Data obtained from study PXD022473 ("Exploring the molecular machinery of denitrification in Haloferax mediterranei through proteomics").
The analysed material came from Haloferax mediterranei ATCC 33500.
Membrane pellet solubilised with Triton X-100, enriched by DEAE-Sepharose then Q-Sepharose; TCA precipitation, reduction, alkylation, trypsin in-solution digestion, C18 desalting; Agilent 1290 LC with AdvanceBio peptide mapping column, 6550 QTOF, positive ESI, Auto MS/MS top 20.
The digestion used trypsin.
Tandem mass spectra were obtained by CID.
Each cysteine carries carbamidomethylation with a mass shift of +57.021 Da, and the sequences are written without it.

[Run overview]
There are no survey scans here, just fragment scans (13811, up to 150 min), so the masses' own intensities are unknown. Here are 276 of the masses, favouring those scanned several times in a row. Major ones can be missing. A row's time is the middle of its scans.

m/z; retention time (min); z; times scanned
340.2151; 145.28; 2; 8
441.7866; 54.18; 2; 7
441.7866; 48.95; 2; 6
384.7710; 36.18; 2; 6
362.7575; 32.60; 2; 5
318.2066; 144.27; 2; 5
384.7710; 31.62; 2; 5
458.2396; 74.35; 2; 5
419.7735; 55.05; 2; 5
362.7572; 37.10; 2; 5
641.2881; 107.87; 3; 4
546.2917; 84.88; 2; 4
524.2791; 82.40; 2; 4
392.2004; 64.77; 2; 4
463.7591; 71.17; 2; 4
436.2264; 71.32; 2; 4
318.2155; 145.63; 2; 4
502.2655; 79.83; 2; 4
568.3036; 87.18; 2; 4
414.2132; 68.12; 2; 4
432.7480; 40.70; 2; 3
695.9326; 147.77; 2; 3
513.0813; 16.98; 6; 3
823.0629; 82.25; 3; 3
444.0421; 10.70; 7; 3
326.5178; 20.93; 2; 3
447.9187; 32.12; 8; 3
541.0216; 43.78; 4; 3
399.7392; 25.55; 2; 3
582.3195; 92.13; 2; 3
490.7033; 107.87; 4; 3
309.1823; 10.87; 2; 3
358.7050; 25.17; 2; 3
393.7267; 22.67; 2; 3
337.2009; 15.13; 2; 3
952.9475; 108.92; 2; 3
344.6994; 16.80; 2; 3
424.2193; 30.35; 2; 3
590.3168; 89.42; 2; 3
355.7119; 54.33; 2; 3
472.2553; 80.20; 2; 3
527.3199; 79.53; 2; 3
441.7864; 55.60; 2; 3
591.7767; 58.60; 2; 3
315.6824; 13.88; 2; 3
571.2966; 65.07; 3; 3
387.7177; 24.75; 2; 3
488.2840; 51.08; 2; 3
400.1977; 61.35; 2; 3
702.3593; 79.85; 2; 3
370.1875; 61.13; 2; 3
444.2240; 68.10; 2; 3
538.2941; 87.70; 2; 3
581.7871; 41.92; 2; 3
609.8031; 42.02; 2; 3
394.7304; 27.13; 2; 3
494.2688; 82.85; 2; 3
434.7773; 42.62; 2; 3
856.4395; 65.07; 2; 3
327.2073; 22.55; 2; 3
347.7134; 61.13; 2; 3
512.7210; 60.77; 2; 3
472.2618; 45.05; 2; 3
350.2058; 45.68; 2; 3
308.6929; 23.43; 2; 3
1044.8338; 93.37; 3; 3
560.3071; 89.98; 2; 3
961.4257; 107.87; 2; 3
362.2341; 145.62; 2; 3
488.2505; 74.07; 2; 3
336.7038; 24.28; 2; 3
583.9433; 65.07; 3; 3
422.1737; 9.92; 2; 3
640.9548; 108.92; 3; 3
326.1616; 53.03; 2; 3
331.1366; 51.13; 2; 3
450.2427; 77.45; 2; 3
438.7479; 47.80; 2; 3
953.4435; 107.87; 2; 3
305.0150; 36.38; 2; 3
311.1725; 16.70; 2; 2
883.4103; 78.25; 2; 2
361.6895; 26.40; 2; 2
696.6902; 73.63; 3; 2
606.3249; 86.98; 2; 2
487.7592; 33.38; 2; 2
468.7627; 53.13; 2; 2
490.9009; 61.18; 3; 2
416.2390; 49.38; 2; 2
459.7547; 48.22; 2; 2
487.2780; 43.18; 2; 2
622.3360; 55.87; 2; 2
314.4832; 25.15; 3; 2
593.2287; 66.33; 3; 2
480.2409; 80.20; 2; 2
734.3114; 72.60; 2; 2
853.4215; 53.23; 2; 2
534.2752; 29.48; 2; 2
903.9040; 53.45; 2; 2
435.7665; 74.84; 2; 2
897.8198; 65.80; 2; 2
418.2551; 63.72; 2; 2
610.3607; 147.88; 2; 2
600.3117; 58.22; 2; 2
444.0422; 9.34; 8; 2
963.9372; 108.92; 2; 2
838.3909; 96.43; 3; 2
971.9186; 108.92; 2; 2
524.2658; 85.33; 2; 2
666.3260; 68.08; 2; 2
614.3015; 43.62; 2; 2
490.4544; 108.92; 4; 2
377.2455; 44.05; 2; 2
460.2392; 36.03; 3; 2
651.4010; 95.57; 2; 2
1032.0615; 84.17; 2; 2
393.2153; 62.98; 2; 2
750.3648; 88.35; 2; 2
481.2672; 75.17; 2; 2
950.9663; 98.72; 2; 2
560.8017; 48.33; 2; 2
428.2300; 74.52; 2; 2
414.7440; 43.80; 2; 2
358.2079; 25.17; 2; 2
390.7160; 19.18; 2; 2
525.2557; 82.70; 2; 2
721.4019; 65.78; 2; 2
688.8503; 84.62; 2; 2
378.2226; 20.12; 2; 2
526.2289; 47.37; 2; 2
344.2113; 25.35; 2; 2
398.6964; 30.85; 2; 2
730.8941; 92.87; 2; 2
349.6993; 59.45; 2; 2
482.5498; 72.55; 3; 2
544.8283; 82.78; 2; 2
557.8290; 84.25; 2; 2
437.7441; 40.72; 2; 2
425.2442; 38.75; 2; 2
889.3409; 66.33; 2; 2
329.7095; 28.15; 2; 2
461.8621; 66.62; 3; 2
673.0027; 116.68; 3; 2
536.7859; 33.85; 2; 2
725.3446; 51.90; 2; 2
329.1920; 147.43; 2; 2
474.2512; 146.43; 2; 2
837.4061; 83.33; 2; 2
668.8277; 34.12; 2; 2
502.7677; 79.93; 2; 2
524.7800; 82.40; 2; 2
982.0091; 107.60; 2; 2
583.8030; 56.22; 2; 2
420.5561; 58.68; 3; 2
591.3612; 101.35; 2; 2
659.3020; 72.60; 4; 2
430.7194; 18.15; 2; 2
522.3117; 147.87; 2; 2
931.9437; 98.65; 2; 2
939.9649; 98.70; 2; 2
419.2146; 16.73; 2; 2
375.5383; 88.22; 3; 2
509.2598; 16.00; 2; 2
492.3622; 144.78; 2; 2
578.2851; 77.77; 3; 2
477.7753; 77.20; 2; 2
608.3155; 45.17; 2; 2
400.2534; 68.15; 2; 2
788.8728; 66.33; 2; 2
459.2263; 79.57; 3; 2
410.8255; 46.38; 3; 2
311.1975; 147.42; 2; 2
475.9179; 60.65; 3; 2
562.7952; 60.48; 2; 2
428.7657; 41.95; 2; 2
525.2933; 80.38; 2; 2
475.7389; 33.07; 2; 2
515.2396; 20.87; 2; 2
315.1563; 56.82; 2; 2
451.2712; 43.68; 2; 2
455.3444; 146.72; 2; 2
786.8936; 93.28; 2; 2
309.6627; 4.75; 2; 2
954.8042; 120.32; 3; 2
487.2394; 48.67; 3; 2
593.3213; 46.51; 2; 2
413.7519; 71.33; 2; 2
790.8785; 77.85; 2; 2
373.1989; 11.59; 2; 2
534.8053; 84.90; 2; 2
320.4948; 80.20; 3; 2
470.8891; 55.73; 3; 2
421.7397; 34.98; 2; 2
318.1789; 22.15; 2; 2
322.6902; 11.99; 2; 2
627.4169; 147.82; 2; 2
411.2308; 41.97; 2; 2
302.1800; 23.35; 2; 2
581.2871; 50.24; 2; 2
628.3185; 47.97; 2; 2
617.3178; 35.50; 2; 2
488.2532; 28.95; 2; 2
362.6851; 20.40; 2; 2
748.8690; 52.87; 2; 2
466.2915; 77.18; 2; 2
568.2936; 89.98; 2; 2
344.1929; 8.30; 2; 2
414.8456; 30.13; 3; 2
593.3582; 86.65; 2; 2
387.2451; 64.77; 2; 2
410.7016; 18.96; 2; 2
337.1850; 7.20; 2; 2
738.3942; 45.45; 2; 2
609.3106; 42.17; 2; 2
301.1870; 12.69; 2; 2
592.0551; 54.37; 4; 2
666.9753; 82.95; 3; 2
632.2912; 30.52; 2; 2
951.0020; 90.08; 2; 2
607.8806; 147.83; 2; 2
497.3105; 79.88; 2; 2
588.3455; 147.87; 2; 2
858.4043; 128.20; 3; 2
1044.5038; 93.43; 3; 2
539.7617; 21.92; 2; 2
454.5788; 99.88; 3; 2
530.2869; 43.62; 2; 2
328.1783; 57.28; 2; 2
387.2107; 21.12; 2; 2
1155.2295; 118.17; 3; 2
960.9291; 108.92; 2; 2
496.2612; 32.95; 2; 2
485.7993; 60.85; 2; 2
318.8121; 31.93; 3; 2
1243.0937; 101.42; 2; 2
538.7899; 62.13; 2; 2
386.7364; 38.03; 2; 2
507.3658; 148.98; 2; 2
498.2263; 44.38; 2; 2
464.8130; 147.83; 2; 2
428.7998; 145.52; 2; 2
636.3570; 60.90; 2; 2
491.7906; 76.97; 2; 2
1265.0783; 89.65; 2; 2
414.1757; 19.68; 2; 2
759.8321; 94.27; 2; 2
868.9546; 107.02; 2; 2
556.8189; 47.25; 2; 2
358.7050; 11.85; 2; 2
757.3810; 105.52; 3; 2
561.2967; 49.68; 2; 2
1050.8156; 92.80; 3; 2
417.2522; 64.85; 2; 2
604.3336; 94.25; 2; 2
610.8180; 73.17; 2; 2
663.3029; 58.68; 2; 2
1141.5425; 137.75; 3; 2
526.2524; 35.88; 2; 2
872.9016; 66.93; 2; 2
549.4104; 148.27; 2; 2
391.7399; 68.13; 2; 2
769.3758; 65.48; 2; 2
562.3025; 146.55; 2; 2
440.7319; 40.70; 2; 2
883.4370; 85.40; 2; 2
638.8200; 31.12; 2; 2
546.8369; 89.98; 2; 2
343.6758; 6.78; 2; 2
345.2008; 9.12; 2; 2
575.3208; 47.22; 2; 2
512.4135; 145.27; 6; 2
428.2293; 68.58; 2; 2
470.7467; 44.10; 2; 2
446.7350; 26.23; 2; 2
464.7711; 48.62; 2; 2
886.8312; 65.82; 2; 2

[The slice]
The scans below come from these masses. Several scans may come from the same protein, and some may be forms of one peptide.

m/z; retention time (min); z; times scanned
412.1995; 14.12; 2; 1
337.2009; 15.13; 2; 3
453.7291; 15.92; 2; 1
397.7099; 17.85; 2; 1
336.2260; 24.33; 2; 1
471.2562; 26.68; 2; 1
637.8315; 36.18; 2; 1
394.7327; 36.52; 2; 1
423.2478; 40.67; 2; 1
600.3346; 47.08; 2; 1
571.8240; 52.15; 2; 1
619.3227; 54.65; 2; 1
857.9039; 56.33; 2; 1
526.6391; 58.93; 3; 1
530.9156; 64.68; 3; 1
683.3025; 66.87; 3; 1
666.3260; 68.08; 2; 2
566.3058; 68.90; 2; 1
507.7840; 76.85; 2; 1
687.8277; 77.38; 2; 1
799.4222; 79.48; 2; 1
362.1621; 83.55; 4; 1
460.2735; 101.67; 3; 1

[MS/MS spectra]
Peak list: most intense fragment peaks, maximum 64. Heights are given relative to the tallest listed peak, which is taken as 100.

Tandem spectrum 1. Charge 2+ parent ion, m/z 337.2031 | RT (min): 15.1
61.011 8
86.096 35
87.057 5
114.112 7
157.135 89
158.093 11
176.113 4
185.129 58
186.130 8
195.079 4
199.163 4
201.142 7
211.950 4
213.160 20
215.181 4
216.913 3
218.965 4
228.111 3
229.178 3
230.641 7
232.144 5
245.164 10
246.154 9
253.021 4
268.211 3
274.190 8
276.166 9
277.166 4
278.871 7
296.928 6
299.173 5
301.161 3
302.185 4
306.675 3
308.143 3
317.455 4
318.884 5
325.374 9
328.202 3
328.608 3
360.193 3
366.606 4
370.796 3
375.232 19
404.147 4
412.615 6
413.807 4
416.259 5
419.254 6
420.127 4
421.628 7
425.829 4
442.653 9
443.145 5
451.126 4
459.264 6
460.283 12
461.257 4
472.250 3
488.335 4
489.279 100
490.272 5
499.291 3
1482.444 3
Call: none found

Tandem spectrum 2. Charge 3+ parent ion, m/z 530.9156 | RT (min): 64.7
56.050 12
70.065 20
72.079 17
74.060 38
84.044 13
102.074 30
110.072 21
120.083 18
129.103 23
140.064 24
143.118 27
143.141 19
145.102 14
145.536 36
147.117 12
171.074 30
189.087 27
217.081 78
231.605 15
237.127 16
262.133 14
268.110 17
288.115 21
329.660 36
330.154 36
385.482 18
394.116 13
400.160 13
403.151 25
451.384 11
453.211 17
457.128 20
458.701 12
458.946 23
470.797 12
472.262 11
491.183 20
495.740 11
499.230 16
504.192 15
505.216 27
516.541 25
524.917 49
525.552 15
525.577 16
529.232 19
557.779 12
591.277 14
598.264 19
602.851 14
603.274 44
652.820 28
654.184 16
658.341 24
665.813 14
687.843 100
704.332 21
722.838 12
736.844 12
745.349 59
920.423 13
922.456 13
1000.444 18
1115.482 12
Call: TDAVFHDFPGELDK (confidence 90%)
Labelled peaks:
- 70.065: imm P
- 72.079: imm V
- 74.060: y1^2+
- 84.044: imm E-H2O
- 110.072: imm H
- 120.083: imm F
- 129.103: y1-H2O
- 189.087: a2
- 217.081: b2
- 288.115: b3
- 400.160: internal FHD
- 499.230: internal VFHD
- 524.917: parent-H2O^3+
- 658.341: y6
- 687.843: y12^2+
- 736.844: y13-NH3^2+
- 745.349: y13^2+
- 920.423: y8

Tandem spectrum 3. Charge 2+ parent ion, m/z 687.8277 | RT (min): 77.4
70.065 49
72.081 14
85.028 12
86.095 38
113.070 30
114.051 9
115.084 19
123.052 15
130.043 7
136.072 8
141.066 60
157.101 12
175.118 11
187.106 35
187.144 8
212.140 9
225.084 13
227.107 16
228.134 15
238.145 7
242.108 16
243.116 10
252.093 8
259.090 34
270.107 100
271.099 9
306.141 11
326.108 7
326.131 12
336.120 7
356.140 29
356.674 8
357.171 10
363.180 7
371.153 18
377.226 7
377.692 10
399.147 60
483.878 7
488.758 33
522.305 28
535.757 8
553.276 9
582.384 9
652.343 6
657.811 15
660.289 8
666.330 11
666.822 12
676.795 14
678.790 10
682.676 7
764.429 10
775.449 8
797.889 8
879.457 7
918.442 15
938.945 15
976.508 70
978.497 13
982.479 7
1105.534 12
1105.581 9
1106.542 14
Call: [+43.0058]-PEEPDIELSFR (confidence 80%); alternatively anything else (confidence 20%)
Labelled peaks:
- 70.065: imm P
- 86.095: imm L/I
- 113.070: a1
- 141.066: b1
- 175.118: y1
- 252.093: b2-H2O
- 259.090: internal EE
- 270.107: b2
- 371.153: a3
- 399.147: b3
- 488.758: y8^2+
- 522.305: y4
- 553.276: y9^2+
- 764.429: y6
- 879.457: y7
- 976.508: y8
- 1105.534: y9
- 1106.542: y9 isotope

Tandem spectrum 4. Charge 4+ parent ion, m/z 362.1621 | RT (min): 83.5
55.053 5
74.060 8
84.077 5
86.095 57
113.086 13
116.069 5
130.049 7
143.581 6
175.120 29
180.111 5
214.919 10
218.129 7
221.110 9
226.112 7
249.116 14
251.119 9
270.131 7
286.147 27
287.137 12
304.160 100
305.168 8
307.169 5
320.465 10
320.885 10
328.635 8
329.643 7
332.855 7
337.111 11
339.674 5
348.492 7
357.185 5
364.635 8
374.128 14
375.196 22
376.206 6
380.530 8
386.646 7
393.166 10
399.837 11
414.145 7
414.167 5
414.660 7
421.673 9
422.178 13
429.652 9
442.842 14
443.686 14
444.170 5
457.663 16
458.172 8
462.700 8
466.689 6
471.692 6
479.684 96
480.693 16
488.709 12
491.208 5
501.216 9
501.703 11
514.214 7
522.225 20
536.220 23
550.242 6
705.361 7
Call: not identified

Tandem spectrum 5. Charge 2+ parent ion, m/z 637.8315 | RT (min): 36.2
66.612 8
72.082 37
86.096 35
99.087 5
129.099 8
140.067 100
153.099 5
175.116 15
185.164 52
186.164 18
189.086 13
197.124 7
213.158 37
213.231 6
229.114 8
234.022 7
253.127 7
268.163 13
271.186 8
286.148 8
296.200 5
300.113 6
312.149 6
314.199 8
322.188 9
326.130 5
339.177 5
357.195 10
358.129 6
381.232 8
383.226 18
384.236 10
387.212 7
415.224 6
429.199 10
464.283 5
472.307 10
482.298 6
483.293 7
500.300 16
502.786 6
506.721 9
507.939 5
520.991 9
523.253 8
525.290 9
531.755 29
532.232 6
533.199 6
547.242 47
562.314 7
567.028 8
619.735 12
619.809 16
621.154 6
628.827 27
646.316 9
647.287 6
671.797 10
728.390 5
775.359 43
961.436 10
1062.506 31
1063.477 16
Call: VITSVEVDEQR (confidence 99%)
Labelled peaks:
- 72.082: imm V
- 86.096: imm L/I
- 175.116: y1
- 185.164: a2
- 189.086: internal TS
- 213.158: b2
- 286.148: y2-NH3
- 296.200: b3-H2O
- 314.199: b3
- 383.226: b4-H2O
- 429.199: y7-NH3^2+
- 472.307: a5
- 482.298: b5-H2O
- 500.300: b5
- 523.253: y9-NH3^2+
- 531.755: y9^2+
- 547.242: y4
- 628.827: parent-H2O^2+
- 646.316: y5
- 775.359: y6
- 961.436: y8
- 1062.506: y9

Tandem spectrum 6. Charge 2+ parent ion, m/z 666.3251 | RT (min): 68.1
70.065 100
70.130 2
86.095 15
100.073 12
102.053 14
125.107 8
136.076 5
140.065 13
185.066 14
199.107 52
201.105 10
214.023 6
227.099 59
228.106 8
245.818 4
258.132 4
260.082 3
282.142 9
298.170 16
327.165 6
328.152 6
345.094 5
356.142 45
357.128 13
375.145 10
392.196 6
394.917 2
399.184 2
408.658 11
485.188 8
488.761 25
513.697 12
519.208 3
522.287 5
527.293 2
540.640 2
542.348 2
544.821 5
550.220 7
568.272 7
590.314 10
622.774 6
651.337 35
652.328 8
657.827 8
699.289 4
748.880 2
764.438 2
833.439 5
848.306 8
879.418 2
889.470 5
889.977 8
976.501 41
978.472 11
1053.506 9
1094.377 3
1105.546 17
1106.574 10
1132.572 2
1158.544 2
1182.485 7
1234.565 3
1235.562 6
Call: PEEPDIELSFR (confidence 85%); alternatively anything else (confidence 15%)
Labelled peaks:
- 70.065: imm P
- 86.095: imm L/I
- 102.053: imm E
- 199.107: a2
- 227.099: b2
- 328.152: a3
- 356.142: b3
- 392.196: y3-NH3
- 488.761: y8^2+
- 550.220: b5-H2O
- 651.337: y5
- 657.827: parent-NH3^2+
- 764.438: y6
- 976.501: y8
- 1105.546: y9
- 1234.565: y10

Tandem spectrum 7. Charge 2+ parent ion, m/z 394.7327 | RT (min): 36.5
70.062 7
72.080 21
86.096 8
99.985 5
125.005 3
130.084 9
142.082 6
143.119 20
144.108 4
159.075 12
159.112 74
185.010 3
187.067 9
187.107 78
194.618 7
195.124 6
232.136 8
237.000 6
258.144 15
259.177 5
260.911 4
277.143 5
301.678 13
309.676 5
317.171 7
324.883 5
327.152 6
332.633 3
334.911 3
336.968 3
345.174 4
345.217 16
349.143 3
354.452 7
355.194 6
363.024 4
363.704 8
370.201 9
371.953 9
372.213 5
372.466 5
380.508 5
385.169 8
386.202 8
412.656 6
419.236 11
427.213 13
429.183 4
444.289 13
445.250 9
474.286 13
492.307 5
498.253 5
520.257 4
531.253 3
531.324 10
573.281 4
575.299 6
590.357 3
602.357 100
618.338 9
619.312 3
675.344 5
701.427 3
Call: SVASVLGR (confidence 95%)
Labelled peaks:
- 72.080: imm V
- 86.096: imm L/I
- 159.075: internal AS
- 159.112: a2
- 187.107: b2
- 232.136: y2
- 258.144: b3
- 301.678: y6^2+
- 345.174: b4
- 345.217: y3
- 444.289: y4
- 531.324: y5
- 602.357: y6
- 701.427: y7

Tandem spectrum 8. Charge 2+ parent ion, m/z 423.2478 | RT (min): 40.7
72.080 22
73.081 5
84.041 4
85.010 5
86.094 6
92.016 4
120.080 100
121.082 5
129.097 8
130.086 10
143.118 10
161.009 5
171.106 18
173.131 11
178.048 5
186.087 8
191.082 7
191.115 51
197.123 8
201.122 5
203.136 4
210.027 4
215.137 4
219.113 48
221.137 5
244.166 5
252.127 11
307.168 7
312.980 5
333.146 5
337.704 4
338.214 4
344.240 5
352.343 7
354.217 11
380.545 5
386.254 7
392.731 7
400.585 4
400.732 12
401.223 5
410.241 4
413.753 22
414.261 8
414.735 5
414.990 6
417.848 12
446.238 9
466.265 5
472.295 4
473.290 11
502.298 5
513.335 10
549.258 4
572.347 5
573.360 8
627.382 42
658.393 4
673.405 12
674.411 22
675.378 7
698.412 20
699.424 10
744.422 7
Call: FANIVGPK (confidence 98%)
Labelled peaks:
- 72.080: imm V
- 86.094: imm L/I
- 120.080: imm F
- 121.082: imm F isotope
- 130.086: y1-NH3
- 186.087: internal AN
- 191.115: a2
- 219.113: b2
- 244.166: y2
- 414.735: parent-NH3^2+
- 446.238: b4
- 513.335: y5
- 627.382: y6
- 698.412: y7

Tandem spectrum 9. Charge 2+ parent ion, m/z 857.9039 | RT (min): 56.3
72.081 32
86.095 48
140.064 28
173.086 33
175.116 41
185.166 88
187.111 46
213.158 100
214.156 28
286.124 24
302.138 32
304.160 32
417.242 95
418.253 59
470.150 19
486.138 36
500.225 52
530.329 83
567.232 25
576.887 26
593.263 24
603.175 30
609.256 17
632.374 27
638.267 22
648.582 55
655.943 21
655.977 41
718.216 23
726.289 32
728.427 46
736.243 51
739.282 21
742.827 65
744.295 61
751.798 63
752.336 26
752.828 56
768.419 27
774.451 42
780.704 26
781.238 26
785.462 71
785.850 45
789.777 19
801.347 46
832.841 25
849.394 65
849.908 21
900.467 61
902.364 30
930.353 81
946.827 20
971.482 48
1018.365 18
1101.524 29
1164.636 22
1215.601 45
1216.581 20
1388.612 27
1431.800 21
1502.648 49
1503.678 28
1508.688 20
Call: LVDGDDEADGPTLLER (confidence 99%)
Labelled peaks:
- 72.081: imm V
- 86.095: imm L/I
- 175.116: y1
- 185.166: a2
- 213.158: b2
- 304.160: y2
- 417.242: y3
- 500.225: b5
- 530.329: y4
- 726.289: b7-H2O
- 728.427: y6
- 742.827: y14-H2O^2+
- 744.295: b7
- 768.419: y7-NH3
- 785.462: y7
- 801.347: y15^2+
- 849.394: parent-NH3^2+
- 900.467: y8
- 902.364: a9
- 930.353: b9
- 1215.601: y11
- 1502.648: y14

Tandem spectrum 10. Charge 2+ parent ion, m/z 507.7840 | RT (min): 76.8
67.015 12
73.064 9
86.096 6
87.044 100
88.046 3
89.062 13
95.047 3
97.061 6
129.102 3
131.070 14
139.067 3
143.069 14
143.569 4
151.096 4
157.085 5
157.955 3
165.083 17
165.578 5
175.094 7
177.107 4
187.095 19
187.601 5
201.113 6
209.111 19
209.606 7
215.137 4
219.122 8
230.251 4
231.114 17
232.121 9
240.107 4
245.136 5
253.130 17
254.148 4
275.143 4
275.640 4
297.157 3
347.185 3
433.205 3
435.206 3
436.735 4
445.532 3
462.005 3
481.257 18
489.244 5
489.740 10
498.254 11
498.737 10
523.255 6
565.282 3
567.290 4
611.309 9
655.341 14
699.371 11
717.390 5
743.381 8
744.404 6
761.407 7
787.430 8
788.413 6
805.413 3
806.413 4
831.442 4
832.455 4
Call: unidentified

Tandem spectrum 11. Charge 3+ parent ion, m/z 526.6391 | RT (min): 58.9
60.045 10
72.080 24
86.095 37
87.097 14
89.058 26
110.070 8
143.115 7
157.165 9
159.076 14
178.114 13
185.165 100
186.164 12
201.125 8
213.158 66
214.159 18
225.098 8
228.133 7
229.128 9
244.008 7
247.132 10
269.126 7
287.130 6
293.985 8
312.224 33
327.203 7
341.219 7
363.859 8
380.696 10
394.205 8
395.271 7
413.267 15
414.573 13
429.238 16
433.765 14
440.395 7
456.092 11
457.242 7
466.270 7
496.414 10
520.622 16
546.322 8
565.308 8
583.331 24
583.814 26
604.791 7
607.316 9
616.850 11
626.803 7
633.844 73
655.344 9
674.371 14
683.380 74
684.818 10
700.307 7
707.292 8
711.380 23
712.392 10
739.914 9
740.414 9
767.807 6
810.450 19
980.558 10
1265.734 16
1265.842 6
Call: VLVTGGAGLVGSHLAAR (confidence 90%)
Labelled peaks:
- 60.045: imm S
- 72.080: imm V
- 86.095: imm L/I
- 110.070: imm H
- 159.076: internal TG
- 185.165: a2
- 213.158: b2
- 225.098: internal SH
- 229.128: y2-NH3
- 287.130: internal TGGA
- 312.224: b3
- 327.203: internal GLVG
- 395.271: b4-H2O
- 413.267: b4
- 583.331: y13^2+
- 633.844: y14^2+
- 674.371: y15-H2O^2+
- 683.380: y15^2+
- 711.380: y7
- 739.914: y16^2+
- 740.414: y16^2+ isotope
- 810.450: y8
- 980.558: y10

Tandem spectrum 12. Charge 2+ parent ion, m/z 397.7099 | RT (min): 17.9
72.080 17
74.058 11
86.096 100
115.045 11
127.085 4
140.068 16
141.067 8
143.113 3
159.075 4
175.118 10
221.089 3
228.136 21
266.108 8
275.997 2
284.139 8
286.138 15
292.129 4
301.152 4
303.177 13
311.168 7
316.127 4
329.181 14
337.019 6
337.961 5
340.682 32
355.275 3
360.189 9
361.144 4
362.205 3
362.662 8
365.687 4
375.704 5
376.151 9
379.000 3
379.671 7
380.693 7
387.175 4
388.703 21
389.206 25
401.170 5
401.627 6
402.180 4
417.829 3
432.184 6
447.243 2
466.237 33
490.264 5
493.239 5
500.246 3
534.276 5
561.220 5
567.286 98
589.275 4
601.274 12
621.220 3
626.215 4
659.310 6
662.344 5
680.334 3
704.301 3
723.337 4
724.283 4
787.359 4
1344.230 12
Call: GGLTYQR (confidence 80%); alternatively anything else (confidence 20%)
Labelled peaks:
- 86.096: imm L/I
- 175.118: y1
- 228.136: b3
- 292.129: internal YQ
- 303.177: y2
- 311.168: b4-H2O
- 329.181: b4
- 360.189: y6-H2O^2+
- 388.703: parent-H2O^2+
- 466.237: y3
- 567.286: y4

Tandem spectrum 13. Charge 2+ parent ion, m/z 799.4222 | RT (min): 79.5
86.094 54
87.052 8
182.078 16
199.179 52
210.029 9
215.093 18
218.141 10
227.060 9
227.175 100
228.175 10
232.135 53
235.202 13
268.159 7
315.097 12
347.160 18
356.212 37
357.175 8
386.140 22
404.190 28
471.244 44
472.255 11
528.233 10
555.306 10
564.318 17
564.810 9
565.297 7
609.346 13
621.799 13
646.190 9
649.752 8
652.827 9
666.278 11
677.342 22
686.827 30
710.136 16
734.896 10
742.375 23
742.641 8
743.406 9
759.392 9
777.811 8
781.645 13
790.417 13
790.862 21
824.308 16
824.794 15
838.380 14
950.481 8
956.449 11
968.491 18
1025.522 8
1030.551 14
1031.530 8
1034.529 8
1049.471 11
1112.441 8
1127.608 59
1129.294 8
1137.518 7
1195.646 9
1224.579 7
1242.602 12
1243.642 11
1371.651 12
Call: LLEDPGTLEILGDGR (confidence 99%)
Labelled peaks:
- 86.094: imm L/I
- 199.179: a2
- 227.175: b2
- 356.212: b3
- 404.190: y4
- 471.244: b4
- 555.306: y11-H2O^2+
- 677.342: y13-H2O^2+
- 742.375: y7-NH3
- 759.392: y7
- 790.417: parent-H2O^2+
- 950.481: b9-H2O
- 968.491: b9
- 1030.551: y10
- 1127.608: y11
- 1371.651: y13

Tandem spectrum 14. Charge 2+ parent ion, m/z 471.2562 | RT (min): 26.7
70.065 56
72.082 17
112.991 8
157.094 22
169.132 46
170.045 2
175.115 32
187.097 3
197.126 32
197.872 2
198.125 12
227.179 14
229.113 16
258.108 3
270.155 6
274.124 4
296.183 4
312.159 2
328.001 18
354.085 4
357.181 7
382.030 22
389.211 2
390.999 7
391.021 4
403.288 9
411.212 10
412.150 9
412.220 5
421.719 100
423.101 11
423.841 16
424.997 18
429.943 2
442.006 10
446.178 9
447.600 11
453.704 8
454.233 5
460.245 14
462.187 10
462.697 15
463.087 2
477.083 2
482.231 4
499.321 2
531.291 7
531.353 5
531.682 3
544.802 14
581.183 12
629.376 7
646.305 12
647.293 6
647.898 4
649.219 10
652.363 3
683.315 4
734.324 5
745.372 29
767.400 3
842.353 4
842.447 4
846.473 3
Call: VPVDAAVDR (confidence 99%)
Labelled peaks:
- 70.065: imm P
- 72.082: imm V
- 169.132: a2
- 175.115: y1
- 197.126: b2
- 258.108: internal DAA
- 389.211: y3
- 421.719: y8^2+
- 460.245: y4
- 531.291: y5
- 646.305: y6
- 652.363: b7
- 745.372: y7
- 767.400: b8
- 842.447: y8

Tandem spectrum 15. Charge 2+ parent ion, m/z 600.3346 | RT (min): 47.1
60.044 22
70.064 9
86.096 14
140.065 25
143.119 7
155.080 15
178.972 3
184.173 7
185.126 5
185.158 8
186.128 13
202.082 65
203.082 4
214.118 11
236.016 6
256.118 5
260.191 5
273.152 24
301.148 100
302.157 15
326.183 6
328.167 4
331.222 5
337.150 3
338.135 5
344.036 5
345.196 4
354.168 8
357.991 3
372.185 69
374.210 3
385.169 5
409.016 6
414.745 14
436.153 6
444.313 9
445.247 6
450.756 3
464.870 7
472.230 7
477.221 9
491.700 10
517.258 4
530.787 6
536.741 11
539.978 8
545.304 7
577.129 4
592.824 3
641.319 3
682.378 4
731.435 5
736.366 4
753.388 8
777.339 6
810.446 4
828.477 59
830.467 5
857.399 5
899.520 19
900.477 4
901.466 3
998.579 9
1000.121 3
Call: none found

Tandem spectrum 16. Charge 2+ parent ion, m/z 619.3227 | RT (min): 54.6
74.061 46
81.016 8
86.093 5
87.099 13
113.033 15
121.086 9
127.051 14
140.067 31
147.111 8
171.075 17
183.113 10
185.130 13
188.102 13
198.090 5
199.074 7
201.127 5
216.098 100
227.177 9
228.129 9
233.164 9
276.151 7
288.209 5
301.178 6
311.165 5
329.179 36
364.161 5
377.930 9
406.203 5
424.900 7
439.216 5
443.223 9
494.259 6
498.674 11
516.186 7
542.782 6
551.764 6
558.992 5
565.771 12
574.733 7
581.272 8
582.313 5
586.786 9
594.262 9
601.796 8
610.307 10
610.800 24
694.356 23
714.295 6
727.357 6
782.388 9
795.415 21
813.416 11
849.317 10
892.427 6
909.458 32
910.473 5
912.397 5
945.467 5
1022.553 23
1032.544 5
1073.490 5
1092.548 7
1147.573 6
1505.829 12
Call: TNLNTISAFEK (confidence 99%)
Labelled peaks:
- 74.061: a1
- 86.093: imm L/I
- 147.111: y1
- 188.102: a2
- 198.090: b2-H2O
- 199.074: b2-NH3
- 216.098: b2
- 276.151: y2
- 301.178: a3
- 311.165: b3-H2O
- 329.179: b3
- 406.203: y3-NH3
- 443.223: b4
- 494.259: y4
- 610.307: parent-H2O^2+
- 610.800: parent-NH3^2+
- 727.357: b7-NH3
- 795.415: y7
- 892.427: y8-NH3
- 909.458: y8
- 945.467: b9-NH3
- 1022.553: y9

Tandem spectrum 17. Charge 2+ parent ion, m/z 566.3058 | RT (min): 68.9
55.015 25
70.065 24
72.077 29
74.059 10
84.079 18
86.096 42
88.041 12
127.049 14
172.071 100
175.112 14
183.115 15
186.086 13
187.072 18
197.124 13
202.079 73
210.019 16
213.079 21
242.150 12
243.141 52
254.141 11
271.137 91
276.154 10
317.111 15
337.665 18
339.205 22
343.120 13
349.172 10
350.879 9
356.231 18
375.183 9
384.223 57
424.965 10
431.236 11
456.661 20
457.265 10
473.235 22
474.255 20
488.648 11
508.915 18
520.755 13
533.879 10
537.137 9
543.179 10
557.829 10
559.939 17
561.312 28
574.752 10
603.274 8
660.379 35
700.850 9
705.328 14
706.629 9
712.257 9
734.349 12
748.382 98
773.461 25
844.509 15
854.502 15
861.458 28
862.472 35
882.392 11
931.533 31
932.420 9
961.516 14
Call: GNVIPDFIEK (confidence 85%); alternatively anything else (confidence 15%)
Labelled peaks:
- 70.065: imm P
- 72.077: imm V
- 84.079: imm K-NH3
- 86.096: imm L/I
- 172.071: b2
- 243.141: a3
- 271.137: b3
- 276.154: y2
- 384.223: b4
- 431.236: y7^2+
- 748.382: y6
- 861.458: y7
Another precursor seems to contribute: SNSAIVSLWR [z=2] - b2 202.079, b5 473.235, y4 561.312, y5 660.379, y6 773.461, y8 931.533

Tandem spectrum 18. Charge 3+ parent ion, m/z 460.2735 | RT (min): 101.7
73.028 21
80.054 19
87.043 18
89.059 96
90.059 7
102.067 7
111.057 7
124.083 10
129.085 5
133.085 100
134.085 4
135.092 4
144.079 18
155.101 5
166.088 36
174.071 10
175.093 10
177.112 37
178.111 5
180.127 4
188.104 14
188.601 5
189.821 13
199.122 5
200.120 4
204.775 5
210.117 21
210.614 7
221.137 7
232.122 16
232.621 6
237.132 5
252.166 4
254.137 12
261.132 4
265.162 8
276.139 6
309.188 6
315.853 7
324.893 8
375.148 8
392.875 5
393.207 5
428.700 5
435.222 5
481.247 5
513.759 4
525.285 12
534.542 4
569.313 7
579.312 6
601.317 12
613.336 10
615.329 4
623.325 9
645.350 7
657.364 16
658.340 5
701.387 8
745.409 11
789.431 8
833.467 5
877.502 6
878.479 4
Call: unassigned

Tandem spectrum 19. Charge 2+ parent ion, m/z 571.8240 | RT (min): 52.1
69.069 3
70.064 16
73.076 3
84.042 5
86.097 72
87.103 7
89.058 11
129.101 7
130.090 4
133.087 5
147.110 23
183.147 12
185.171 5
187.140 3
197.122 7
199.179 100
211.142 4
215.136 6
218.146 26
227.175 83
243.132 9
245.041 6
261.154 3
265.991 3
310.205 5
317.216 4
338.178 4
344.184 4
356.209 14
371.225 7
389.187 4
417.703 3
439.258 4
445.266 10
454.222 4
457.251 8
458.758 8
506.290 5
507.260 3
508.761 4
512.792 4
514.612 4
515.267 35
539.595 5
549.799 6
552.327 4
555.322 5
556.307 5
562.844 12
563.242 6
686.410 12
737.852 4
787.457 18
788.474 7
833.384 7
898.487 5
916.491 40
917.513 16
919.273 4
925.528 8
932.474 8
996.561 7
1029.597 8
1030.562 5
Call: unknown

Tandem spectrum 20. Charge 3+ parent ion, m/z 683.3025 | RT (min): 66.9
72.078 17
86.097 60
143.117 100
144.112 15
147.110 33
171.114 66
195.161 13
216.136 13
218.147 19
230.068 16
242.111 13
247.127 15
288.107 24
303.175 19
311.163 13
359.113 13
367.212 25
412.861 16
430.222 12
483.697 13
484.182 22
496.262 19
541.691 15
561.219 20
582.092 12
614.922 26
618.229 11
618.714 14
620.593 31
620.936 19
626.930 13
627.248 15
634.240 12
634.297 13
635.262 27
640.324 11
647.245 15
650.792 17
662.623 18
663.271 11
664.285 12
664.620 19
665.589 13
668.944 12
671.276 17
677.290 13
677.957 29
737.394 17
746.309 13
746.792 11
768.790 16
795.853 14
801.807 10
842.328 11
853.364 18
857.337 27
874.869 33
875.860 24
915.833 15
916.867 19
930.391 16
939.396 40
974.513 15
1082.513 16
Call: no peptide assigned

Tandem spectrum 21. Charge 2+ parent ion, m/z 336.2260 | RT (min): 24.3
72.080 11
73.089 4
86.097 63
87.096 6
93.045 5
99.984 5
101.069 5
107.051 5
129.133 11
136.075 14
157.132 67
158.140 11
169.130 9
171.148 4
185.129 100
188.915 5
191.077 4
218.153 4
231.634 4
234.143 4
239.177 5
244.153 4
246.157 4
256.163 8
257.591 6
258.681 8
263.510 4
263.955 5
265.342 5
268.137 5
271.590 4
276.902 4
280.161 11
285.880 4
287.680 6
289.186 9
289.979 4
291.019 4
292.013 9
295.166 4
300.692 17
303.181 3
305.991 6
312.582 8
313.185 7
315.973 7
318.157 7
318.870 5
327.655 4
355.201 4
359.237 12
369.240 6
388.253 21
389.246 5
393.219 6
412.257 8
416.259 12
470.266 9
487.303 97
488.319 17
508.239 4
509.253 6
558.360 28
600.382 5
Call: LAVVAAK (confidence 95%)
Labelled peaks:
- 72.080: imm V
- 86.097: imm L/I
- 157.132: a2
- 185.129: b2
- 218.153: y2
- 289.186: y3
- 388.253: y4
- 558.360: y6

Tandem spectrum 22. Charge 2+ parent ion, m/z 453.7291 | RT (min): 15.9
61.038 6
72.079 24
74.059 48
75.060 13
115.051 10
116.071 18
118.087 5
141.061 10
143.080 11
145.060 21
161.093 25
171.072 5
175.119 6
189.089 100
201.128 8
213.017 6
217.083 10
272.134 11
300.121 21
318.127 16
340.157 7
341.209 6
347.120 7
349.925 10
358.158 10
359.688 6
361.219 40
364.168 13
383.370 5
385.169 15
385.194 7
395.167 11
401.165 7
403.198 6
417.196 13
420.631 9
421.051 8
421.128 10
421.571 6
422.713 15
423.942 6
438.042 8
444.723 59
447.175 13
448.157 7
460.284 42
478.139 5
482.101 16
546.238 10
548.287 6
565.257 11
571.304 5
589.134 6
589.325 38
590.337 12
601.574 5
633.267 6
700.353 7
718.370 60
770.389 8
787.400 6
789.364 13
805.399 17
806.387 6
Call: TSEEVSRV (confidence 99%)
Labelled peaks:
- 72.079: imm V
- 74.059: a1
- 118.087: y1
- 161.093: a2
- 171.072: b2-H2O
- 189.089: b2
- 300.121: b3-H2O
- 318.127: b3
- 358.158: internal EEV
- 359.688: y6^2+
- 361.219: y3
- 403.198: y7^2+
- 444.723: parent-H2O^2+
- 447.175: b4
- 460.284: y4
- 546.238: b5
- 589.325: y5
- 633.267: b6
- 700.353: y6-H2O
- 718.370: y6
- 787.400: y7-H2O
- 789.364: b7
- 805.399: y7

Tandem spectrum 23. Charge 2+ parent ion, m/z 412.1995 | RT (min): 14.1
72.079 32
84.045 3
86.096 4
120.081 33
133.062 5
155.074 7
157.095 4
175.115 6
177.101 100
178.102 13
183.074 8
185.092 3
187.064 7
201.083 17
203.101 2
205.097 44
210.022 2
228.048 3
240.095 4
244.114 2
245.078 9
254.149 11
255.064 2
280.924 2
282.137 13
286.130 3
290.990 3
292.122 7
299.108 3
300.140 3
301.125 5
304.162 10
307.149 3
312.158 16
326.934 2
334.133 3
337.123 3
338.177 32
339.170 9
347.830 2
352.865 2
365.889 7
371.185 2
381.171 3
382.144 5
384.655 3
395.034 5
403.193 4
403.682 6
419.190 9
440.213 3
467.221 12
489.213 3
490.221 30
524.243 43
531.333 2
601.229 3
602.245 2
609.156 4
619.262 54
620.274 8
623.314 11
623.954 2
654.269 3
Call: EAVGEYR (confidence 95%)
Labelled peaks:
- 72.079: imm V
- 84.045: imm E-H2O
- 175.115: y1
- 183.074: b2-H2O
- 201.083: b2
- 282.137: b3-H2O
- 312.158: y5^2+
- 338.177: y2
- 339.170: b4-H2O
- 403.193: parent-H2O^2+
- 403.682: parent-NH3^2+
- 467.221: y3
- 524.243: y4
- 623.314: y5

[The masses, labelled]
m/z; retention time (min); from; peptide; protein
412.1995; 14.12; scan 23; EAVGEYR; Phosphodiesterase (I3R4Y5)
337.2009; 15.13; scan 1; not assigned; -
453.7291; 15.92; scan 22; TSEEVSRV; nhaC1
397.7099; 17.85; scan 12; GGLTYQR (uncertain); Phosphodiesterase (I3R4Y5), if the peptide is right
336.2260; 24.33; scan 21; LAVVAAK; Phosphodiesterase (I3R4Y5)
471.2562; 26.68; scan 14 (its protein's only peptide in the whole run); VPVDAAVDR; hemB (rests on one peptide)
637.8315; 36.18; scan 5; VITSVEVDEQR; Dehydrogenase (M0J8A7)
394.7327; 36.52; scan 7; SVASVLGR; Dehydrogenase (M0J8A7)
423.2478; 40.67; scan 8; FANIVGPK; galE
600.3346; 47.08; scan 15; not assigned; -
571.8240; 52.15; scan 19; not assigned; -
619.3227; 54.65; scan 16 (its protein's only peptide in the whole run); TNLNTISAFEK; nac (rests on one peptide)
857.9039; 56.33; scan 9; LVDGDDEADGPTLLER; Phosphodiesterase (I3R4Y5)
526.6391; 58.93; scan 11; VLVTGGAGLVGSHLAAR; galE
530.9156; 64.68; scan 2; TDAVFHDFPGELDK; Phosphodiesterase (I3R4Y5)
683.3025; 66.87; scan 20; not assigned; -
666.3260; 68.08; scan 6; PEEPDIELSFR; nhaC1
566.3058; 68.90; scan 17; GNVIPDFIEK; galE
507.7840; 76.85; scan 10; not assigned; -
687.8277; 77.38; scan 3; [+43.0058]-PEEPDIELSFR (uncertain); nhaC1, if the peptide is right
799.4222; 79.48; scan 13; LLEDPGTLEILGDGR; galE
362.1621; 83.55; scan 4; not assigned; -
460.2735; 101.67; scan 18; not assigned; -

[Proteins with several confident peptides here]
- Scans 2, 9, 21 and 23: 4 peptides of Phosphodiesterase (HFX_1589, I3R4Y5). These scans cover residues 148-154, 204-217 and 289-311 of its 540 residues. Scan 12 may belong here too.
- Scans 5 and 7: 2 peptides of Dehydrogenase (BM92_18190, M0J8A7). These scans cover residues 68-78 and 90-97 of its 105 residues.
- Scans 6 and 22: 2 peptides of Na+/H+ antiporter (nhaC1, I3R4L8). These scans cover residues 2-12 and 509-516 of its 516 residues. Scan 3 may belong here too.
- Scans 8, 11, 13 and 17: 4 peptides of NAD-dependent epimerase/dehydratase family protein (galE, I3R3T7). These scans cover residues 10-26, 171-178 and 181-205 of its 315 residues.